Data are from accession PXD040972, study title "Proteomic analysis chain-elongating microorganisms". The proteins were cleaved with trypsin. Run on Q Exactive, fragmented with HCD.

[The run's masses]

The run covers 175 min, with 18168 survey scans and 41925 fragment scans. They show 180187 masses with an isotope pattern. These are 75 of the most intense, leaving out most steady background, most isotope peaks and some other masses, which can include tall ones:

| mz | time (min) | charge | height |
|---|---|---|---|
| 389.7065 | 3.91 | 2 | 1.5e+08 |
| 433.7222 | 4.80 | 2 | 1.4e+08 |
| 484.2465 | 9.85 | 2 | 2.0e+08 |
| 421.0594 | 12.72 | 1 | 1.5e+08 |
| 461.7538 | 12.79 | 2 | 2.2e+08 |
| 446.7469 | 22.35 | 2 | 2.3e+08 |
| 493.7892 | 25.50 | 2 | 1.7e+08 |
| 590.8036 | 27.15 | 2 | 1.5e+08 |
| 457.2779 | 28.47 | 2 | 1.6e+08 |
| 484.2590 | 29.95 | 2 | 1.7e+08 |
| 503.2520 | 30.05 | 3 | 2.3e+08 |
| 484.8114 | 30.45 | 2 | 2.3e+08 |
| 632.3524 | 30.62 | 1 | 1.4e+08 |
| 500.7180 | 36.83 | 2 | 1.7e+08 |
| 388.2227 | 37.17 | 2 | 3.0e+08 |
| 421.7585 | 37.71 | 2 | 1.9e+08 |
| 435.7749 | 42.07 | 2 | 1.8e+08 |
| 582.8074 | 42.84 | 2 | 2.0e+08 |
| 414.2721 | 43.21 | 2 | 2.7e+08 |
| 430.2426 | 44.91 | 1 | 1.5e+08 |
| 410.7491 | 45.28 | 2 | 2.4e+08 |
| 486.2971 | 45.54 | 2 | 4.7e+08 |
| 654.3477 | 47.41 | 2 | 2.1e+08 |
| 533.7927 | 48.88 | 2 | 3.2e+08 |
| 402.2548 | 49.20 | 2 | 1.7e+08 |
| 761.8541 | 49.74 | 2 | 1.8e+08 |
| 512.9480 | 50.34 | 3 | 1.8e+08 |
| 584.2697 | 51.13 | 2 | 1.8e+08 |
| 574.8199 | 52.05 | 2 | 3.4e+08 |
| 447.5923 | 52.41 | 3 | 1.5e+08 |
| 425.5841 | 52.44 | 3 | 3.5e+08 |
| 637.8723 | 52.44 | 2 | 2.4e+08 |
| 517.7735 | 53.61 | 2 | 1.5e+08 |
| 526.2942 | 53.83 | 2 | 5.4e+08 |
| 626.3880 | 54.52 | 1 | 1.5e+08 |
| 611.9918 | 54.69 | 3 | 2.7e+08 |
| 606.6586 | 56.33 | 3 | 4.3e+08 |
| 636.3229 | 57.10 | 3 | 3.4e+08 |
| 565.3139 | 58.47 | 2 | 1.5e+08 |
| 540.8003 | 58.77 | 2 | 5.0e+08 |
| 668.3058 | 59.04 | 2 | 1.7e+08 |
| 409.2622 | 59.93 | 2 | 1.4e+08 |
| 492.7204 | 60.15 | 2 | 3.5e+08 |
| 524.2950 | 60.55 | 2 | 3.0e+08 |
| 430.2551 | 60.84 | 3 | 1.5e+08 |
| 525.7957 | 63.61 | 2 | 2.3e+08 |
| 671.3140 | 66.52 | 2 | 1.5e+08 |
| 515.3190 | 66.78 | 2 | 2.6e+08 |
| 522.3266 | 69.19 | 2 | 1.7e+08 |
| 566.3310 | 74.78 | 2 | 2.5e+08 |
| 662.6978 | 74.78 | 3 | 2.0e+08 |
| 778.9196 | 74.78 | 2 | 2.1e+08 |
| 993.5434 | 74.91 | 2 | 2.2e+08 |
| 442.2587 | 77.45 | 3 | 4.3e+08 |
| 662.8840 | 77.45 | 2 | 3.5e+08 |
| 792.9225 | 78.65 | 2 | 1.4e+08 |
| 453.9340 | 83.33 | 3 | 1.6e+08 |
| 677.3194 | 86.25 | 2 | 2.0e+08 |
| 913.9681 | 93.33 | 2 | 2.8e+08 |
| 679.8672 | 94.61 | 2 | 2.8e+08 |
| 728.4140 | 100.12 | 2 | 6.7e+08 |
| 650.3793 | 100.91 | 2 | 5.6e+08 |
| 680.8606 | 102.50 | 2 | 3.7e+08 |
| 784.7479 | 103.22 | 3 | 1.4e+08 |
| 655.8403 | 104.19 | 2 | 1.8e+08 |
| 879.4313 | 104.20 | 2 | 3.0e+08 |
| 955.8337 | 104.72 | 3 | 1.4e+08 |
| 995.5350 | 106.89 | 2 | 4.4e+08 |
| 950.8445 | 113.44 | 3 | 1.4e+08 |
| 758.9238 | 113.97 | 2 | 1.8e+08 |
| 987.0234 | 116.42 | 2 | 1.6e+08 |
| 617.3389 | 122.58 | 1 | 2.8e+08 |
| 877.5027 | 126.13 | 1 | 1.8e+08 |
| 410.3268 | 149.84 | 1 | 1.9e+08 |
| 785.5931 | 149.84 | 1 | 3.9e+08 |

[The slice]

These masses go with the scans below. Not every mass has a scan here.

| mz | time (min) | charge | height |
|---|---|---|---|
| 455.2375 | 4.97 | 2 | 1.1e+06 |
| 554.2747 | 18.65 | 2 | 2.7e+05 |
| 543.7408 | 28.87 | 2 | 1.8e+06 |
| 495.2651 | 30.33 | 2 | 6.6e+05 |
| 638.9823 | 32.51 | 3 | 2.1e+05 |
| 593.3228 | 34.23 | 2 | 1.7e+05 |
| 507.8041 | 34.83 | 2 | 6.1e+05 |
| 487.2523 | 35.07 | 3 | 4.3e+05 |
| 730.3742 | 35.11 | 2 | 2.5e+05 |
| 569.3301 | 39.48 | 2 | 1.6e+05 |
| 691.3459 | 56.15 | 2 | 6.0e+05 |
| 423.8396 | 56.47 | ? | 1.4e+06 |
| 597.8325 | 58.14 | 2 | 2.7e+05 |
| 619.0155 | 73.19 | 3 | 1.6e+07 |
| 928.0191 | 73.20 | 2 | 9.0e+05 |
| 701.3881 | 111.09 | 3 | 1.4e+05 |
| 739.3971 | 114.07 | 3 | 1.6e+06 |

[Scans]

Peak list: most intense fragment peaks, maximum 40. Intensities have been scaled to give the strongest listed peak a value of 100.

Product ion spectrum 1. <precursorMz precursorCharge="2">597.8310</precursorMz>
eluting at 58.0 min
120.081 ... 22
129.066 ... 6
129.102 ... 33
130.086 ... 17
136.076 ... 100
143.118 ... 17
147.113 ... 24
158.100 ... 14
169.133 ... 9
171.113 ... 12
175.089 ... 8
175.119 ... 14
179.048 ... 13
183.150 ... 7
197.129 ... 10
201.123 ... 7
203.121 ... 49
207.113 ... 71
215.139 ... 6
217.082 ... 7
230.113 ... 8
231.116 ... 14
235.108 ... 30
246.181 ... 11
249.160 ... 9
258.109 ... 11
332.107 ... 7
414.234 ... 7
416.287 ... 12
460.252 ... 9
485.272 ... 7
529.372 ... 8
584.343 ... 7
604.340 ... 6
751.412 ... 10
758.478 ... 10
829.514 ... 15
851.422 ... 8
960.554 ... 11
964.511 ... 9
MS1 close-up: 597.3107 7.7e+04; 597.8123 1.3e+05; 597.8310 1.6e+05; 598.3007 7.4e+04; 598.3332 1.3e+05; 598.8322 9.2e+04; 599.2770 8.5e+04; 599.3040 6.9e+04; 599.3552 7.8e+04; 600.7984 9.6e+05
Suggested sequence: AYMATQIAVVK
ID confidence: 0.99
What each peak is:
- 129.102: y1-H2O
- 130.086: y1-NH3
- 136.076: Y immonium
- 143.118: AV-CO internal
- 147.113: y1
- 171.113: AV internal
- 207.113: a2
- 230.113: TQ internal
- 235.108: b2
- 246.181: y2
- 414.234: ATQI internal
- 416.287: y4
- 529.372: y5
- 758.478: y7
- 829.514: y8
- 960.554: y9

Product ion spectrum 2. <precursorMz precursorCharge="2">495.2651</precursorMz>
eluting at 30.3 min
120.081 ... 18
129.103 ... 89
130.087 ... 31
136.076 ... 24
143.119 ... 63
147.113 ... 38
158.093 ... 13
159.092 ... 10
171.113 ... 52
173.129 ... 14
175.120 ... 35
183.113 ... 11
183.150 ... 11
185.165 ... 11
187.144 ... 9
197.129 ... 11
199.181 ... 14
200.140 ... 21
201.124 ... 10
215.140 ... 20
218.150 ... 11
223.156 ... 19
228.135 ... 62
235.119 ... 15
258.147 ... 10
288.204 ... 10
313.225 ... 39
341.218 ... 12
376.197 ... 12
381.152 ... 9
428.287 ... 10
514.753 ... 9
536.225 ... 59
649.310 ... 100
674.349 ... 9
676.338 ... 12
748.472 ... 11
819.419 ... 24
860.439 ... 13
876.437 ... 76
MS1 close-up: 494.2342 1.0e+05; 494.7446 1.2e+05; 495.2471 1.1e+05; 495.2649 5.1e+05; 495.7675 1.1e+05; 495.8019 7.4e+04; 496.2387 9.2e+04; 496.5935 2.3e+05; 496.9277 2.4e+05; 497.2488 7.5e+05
Suggested sequence: LGGLIC[+57.0215]NSR
ID confidence: 0.50
Other contenders: LGGIIC[+57.0215]NSR, 0.50
What each peak is, assuming the first:
- 143.119: a2
- 158.093: y1-NH3
- 171.113: b2
- 175.120: y1
- 200.140: a3
- 228.135: b3
- 313.225: a4
- 341.218: b4
- 376.197: y3
- 536.225: y4
- 649.310: y5
- 819.419: y7
- 876.437: y8

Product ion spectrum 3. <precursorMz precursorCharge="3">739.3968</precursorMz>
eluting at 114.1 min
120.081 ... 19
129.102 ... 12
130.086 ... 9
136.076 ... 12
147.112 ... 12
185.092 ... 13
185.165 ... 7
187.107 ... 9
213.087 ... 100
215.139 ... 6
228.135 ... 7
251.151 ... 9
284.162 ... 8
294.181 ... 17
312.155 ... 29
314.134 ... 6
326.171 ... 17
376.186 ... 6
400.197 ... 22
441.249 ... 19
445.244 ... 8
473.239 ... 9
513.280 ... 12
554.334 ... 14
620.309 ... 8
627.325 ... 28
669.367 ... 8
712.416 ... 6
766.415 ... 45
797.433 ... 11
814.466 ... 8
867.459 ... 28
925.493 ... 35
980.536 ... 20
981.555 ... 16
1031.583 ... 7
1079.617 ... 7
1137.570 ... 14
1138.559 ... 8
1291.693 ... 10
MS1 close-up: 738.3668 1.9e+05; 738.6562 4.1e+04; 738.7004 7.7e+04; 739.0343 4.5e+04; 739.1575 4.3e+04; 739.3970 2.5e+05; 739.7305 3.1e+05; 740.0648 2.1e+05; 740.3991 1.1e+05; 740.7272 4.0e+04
Suggested sequence: VYHLNIGQPDVLTPDIFFK
ID confidence: 0.99
What each peak is:
- 120.081: F immonium
- 129.102: y1-H2O
- 130.086: y1-NH3
- 136.076: Y immonium
- 147.112: y1
- 185.092: PD-CO internal
- 213.087: PD internal
- 215.139: LT internal
- 228.135: LN internal
- 251.151: HL internal
- 294.181: y2
- 312.155: PDV internal
- 314.134: TPD internal
- 326.171: PDI internal
- 376.186: DIF internal
- 400.197: b3
- 441.249: y3
- 473.239: PDIF internal
- 513.280: b4
- 554.334: y4
- 620.309: PDIFF internal
- 627.325: b5
- 669.367: y5
- 766.415: y6
- 797.433: b7
- 867.459: y7
- 925.493: b8
- 980.536: y8
- 1079.617: y9
- 1137.570: b10
- 1291.693: y11

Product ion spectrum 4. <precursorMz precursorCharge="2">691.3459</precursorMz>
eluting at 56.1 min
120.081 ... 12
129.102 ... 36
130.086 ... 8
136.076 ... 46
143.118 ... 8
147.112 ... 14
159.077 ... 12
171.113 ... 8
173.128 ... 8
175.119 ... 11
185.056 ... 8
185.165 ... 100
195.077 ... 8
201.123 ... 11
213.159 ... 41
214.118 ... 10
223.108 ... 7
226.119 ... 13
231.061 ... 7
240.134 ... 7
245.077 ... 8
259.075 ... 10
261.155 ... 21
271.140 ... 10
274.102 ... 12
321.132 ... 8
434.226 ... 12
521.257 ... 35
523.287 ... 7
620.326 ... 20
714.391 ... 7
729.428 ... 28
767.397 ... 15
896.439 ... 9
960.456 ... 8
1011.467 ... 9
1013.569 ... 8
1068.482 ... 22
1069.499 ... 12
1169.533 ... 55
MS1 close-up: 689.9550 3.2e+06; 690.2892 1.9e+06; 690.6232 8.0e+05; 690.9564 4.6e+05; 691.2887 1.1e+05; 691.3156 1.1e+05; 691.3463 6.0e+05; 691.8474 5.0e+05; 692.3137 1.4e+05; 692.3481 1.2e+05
Suggested sequence: IVTGDEFVSSAEK
ID confidence: 0.99
What each peak is:
- 120.081: F immonium
- 129.102: y1-H2O
- 130.086: y1-NH3
- 147.112: y1
- 159.077: TG internal
- 173.128: VT-CO internal
- 185.165: a2
- 201.123: VT internal
- 213.159: b2
- 245.077: DE internal
- 274.102: TGD internal
- 434.226: y4
- 521.257: y5
- 620.326: y6
- 767.397: y7
- 896.439: y8
- 1011.467: y9
- 1068.482: y10
- 1169.533: y11

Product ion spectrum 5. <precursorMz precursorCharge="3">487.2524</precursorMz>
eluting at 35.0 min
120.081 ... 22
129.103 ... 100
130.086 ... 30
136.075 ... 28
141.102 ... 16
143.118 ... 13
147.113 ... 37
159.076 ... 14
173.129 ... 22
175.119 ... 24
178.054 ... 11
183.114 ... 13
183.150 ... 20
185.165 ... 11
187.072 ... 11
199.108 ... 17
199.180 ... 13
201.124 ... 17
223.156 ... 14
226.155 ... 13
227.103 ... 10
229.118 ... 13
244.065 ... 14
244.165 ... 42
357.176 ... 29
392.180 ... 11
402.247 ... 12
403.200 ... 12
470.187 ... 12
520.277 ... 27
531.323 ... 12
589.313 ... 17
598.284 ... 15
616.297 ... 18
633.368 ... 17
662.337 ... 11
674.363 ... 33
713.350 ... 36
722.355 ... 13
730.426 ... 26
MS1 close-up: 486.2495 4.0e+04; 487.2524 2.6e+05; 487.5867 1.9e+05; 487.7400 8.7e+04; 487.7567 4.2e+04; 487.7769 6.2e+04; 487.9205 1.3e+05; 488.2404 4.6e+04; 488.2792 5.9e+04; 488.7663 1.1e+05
Suggested sequence: KYEVLNPEENPK
ID confidence: 0.99
What each peak is:
- 129.103: y1-H2O
- 130.086: y1-NH3
- 136.075: Y immonium
- 147.113: y1
- 226.155: y2-H2O
- 244.165: y2
- 357.176: y6++
- 392.180: YEV internal
- 403.200: b3-H2O
- 470.187: NPEE internal
- 520.277: b4
- 598.284: y5-H2O
- 616.297: y5
- 633.368: b5
- 713.350: y6

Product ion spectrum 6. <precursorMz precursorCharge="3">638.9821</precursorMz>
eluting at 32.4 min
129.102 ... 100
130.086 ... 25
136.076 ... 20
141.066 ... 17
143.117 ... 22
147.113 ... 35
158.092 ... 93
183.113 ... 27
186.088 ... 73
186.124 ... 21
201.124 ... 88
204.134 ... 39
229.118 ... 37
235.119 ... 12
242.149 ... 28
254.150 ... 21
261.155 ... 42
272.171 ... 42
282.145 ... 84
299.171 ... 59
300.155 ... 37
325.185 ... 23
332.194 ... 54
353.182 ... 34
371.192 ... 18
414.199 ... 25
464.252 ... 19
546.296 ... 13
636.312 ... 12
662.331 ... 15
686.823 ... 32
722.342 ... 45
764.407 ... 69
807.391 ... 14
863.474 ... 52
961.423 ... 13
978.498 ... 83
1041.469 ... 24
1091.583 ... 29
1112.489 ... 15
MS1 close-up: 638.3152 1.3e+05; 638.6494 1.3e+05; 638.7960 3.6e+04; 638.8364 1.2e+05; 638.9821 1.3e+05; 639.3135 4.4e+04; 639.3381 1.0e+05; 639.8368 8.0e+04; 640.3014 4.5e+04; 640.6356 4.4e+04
Suggested sequence: EVAAVAGGGGGGRPDMAQAGGK via the M+2 peak
ID confidence: 0.90
What each peak is:
- 129.102: y1-H2O
- 130.086: y1-NH3
- 147.113: y1
- 186.088: AGG internal
- 186.124: y2-H2O
- 201.124: a2
- 204.134: y2
- 229.118: b2
- 242.149: VAA internal
- 261.155: y3
- 282.145: b3-H2O
- 299.171: AVAG internal
- 300.155: b3
- 332.194: y4
- 353.182: b4-H2O
- 371.192: b4
- 662.331: y7
- 686.823: y16++
- 722.342: y17++
- 807.391: y19++

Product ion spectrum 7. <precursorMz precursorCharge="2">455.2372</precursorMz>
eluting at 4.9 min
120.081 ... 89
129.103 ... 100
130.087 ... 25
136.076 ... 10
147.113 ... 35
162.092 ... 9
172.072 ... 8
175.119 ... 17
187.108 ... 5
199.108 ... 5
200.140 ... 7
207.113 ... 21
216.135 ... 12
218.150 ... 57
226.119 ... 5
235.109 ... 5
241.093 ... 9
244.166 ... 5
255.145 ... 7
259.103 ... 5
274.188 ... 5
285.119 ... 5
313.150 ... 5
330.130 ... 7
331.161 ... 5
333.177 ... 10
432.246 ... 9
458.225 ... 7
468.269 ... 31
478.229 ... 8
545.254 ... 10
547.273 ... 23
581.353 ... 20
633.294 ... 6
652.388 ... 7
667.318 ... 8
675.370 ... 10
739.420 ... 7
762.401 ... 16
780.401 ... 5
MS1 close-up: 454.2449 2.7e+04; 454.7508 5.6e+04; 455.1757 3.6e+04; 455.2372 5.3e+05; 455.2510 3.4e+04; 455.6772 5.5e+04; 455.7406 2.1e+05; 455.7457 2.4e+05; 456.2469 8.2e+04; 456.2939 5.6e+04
Suggested sequence: FSKDVDAK
ID confidence: 0.99
What each peak is:
- 120.081: F immonium
- 129.103: y1-H2O
- 130.087: y1-NH3
- 147.113: y1
- 200.140: y2-H2O
- 207.113: a2
- 216.135: SK internal
- 218.150: y2
- 235.109: b2
- 313.150: SKD-H2O internal
- 330.130: DVD internal
- 331.161: SKD internal
- 333.177: y3
- 432.246: y4
- 458.225: KDVD internal
- 478.229: b4
- 547.273: y5
- 675.370: y6
- 762.401: y7
Probably mixed in: GNSAIGHVR (2+), giving b2 172.072, y1 175.119, b3 259.103, y2 274.188, y4 468.269, y5 581.353, y6 652.388, y7 739.420

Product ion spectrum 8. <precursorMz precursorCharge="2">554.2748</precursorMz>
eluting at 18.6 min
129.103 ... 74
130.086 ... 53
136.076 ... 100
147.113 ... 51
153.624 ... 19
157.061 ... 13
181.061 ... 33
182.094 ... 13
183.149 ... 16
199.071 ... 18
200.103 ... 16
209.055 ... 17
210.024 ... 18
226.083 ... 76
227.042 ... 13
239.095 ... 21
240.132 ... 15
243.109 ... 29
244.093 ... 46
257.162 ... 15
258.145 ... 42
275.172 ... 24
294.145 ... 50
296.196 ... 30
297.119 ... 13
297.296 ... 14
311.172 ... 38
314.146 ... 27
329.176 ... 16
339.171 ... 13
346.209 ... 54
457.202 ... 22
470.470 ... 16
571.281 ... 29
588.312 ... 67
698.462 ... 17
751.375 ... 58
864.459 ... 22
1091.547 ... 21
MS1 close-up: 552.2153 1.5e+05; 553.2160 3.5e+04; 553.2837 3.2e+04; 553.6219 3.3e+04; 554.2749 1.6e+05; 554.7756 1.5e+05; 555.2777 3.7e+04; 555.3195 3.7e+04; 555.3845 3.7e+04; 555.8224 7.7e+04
Suggested sequence: ENLYNQAQK
ID confidence: 0.99
What each peak is:
- 129.103: y1-H2O
- 130.086: y1-NH3
- 136.076: Y immonium
- 147.113: y1
- 200.103: QA internal
- 226.083: b2-H2O
- 243.109: NQ internal
- 244.093: b2
- 257.162: y2-H2O
- 258.145: y2-NH3
- 275.172: y2
- 314.146: NQA internal
- 339.171: b3-H2O
- 346.209: y3
- 571.281: y5-NH3
- 588.312: y5
- 751.375: y6
- 864.459: y7

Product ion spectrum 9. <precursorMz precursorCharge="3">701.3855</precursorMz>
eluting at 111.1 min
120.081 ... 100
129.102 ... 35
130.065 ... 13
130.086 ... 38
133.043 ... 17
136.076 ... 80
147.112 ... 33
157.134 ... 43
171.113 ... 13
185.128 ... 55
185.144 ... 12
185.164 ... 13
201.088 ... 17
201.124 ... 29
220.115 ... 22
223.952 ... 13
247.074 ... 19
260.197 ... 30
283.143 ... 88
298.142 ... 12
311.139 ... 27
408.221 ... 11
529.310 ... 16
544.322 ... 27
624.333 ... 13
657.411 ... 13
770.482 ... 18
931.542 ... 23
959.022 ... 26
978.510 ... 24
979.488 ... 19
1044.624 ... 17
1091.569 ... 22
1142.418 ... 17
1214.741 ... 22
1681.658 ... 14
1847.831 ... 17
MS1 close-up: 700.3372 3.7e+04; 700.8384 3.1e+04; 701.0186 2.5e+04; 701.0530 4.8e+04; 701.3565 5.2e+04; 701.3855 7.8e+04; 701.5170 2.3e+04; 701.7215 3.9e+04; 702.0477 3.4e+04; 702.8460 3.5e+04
Suggested sequence: IAVDMVEEGLITKEEAILK via the M+1 peak
ID confidence: 0.90
What each peak is:
- 129.102: y1-H2O
- 130.086: y1-NH3
- 147.112: y1
- 157.134: a2
- 185.128: b2
- 260.197: y2
- 931.542: y8
- 959.022: y17++
- 1044.624: y9
- 1214.741: y11

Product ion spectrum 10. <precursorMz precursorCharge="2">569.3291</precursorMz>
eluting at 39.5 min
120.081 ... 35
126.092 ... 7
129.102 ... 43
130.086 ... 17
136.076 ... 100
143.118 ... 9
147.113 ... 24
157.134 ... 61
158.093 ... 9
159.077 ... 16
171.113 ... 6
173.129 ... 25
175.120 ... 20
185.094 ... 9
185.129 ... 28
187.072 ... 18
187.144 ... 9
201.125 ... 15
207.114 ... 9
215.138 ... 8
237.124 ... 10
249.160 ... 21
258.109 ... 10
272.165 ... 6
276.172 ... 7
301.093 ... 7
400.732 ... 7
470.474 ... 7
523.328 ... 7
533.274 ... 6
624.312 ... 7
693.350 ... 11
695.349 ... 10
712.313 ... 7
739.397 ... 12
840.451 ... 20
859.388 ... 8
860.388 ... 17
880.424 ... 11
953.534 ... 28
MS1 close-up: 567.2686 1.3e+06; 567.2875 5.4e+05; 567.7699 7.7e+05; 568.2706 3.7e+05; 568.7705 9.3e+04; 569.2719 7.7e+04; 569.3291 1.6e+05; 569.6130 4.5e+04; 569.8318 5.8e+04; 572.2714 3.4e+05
Suggested sequence: AILTTDTFKK
ID confidence: 0.95
What each peak is:
- 120.081: F immonium
- 129.102: y1-H2O
- 130.086: y1-NH3
- 147.113: y1
- 157.134: a2
- 185.129: b2
- 523.328: y4
- 739.397: y6
- 840.451: y7
- 953.534: y8

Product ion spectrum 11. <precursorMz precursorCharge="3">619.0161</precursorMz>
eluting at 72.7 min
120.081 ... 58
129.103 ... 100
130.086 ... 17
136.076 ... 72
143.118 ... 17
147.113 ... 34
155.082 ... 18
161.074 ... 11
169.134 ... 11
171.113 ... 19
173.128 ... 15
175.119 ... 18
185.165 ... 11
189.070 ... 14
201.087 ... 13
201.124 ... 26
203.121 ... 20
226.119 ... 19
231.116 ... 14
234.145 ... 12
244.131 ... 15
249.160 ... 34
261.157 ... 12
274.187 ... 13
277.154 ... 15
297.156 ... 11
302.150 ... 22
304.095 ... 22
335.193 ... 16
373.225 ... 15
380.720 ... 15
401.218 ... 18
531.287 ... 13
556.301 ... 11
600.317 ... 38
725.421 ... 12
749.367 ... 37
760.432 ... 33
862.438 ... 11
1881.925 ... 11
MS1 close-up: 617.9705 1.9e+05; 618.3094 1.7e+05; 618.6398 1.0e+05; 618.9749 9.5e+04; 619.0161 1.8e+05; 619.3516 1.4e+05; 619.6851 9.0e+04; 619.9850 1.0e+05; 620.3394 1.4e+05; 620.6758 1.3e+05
Suggested sequence: IGKTPVEVAEAPGFVVNK
ID confidence: 0.90
What each peak is:
- 120.081: F immonium
- 129.103: y1-H2O
- 130.086: y1-NH3
- 143.118: a2
- 147.113: y1
- 171.113: b2
- 226.119: APG internal
- 244.131: y2-NH3
- 249.160: b5++
- 261.157: y2
- 302.150: PGF internal
- 380.720: y7++
- 401.218: PGFV internal
- 725.421: b7
- 760.432: y7

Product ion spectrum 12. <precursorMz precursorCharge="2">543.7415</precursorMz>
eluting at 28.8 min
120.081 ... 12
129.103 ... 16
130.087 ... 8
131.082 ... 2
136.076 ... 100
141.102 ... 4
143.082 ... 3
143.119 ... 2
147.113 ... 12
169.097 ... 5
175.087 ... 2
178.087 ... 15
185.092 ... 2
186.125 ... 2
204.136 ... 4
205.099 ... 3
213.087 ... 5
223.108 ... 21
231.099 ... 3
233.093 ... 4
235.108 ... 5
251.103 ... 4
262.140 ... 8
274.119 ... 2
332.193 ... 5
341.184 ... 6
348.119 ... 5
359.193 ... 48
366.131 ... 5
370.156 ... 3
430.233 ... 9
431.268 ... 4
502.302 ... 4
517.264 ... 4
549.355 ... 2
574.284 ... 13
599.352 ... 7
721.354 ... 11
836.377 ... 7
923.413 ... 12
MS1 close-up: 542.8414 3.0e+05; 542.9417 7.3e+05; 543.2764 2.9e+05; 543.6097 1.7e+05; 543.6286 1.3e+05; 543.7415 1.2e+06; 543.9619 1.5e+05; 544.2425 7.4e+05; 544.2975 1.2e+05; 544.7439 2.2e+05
Suggested sequence: YSDFGSAPDK
ID confidence: 0.99
What each peak is:
- 120.081: F immonium
- 129.103: y1-H2O
- 130.087: y1-NH3
- 136.076: Y immonium
- 141.102: AP-CO internal
- 147.113: y1
- 169.097: AP internal
- 185.092: PD-CO internal
- 205.099: FG internal
- 213.087: PD internal
- 223.108: a2
- 233.093: b2-H2O
- 251.103: b2
- 262.140: y2
- 341.184: y3-H2O
- 348.119: b3-H2O
- 359.193: y3
- 366.131: b3
- 430.233: y4
- 517.264: y5
- 574.284: y6
- 721.354: y7
- 836.377: y8
- 923.413: y9

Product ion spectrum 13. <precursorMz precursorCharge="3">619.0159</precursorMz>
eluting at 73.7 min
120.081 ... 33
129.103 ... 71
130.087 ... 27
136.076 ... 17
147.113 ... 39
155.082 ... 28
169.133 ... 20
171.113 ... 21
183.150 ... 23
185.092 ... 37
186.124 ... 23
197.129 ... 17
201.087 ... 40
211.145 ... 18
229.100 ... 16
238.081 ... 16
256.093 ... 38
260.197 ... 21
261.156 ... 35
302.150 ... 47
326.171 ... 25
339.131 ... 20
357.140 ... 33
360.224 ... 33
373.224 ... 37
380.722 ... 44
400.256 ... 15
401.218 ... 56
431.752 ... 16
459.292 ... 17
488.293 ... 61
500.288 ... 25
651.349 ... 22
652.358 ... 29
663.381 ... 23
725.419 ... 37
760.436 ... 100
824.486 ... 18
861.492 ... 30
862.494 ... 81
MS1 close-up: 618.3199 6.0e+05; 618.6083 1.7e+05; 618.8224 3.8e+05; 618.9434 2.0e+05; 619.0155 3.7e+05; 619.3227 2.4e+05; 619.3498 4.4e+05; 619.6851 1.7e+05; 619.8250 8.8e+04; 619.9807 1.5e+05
Same precursor as scan 11. Recurring here: that scan's b2, b7, y1, y2, y7 and y7++.
Suggested sequence: IGKTPVEVAEAPGFVVNK
ID confidence: 0.99
What each peak is:
- 120.081: F immonium
- 129.103: y1-H2O
- 130.087: y1-NH3
- 147.113: y1
- 171.113: b2
- 261.156: y2
- 302.150: PGF internal
- 326.171: PVE internal
- 360.224: y3
- 380.722: y7++
- 400.256: b4
- 401.218: PGFV internal
- 459.292: y4
- 500.288: PGFVV internal
- 663.381: y6
- 725.419: b7
- 760.436: y7
- 824.486: b8

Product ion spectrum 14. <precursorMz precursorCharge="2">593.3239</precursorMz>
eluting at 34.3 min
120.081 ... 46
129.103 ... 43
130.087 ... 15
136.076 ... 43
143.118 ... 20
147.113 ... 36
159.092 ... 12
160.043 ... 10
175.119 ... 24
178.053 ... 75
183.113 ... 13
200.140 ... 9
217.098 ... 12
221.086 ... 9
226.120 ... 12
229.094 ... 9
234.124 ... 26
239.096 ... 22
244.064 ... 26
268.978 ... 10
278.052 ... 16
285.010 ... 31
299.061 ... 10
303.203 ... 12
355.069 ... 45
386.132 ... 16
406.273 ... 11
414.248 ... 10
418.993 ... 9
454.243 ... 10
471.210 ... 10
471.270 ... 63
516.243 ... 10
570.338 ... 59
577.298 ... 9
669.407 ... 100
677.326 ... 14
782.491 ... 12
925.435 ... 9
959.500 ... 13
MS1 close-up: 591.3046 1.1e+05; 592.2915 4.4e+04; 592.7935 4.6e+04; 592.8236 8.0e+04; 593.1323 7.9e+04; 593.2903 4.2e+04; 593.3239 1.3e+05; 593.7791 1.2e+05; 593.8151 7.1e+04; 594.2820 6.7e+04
Suggested sequence: SSNNLVVPQAR via the M+1 peak
ID confidence: 0.99
What each peak is:
- 175.119: y1
- 386.132: b4-NH3
- 454.243: y4-NH3
- 471.270: y4
- 516.243: b5
- 570.338: y5
- 669.407: y6
- 782.491: y7

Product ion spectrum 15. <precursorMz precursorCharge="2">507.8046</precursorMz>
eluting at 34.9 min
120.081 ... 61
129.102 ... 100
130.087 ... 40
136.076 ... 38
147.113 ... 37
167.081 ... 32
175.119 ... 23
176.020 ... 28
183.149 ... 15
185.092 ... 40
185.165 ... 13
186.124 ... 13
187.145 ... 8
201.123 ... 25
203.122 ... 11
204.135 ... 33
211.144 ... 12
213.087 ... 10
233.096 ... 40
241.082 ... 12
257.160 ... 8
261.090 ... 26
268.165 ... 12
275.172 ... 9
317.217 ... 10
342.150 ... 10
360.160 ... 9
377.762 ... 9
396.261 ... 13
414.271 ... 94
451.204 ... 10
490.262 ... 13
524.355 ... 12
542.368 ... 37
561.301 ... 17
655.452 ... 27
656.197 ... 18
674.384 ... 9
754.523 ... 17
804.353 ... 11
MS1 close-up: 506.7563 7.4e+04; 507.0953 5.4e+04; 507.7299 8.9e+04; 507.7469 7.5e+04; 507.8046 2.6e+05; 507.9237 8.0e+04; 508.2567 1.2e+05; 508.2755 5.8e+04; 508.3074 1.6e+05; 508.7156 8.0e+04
Suggested sequence: EMVIKPLGK
ID confidence: 0.99
What each peak is:
- 129.102: y1-H2O
- 130.087: y1-NH3
- 147.113: y1
- 183.149: PL-CO internal
- 186.124: y2-H2O
- 204.135: y2
- 211.144: PL internal
- 233.096: a2
- 261.090: b2
- 268.165: PLG internal
- 317.217: y3
- 342.150: b3-H2O
- 360.160: b3
- 377.762: y7++
- 396.261: y4-H2O
- 414.271: y4
- 542.368: y5
- 655.452: y6
- 754.523: y7

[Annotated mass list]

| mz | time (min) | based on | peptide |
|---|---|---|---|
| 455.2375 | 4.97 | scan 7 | FSKDVDAK |
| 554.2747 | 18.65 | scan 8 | ENLYNQAQK |
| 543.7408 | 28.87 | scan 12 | YSDFGSAPDK |
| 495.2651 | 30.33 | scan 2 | LGGLIC[+57.0215]NSR (I or L uncertain) |
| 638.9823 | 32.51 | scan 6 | EVAAVAGGGGGGRPDMAQAGGK via the M+2 peak |
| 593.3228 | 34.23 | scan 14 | SSNNLVVPQAR via the M+1 peak |
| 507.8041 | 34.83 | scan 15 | EMVIKPLGK |
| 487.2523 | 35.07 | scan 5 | KYEVLNPEENPK |
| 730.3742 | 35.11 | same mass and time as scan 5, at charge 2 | KYEVLNPEENPK |
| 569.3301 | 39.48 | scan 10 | AILTTDTFKK |
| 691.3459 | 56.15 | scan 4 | IVTGDEFVSSAEK |
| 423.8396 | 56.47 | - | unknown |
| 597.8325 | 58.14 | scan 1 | AYMATQIAVVK |
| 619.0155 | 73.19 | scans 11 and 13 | IGKTPVEVAEAPGFVVNK |
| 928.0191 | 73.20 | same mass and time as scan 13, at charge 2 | IGKTPVEVAEAPGFVVNK |
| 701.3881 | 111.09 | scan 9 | IAVDMVEEGLITKEEAILK via the M+1 peak |
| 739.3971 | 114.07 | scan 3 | VYHLNIGQPDVLTPDIFFK |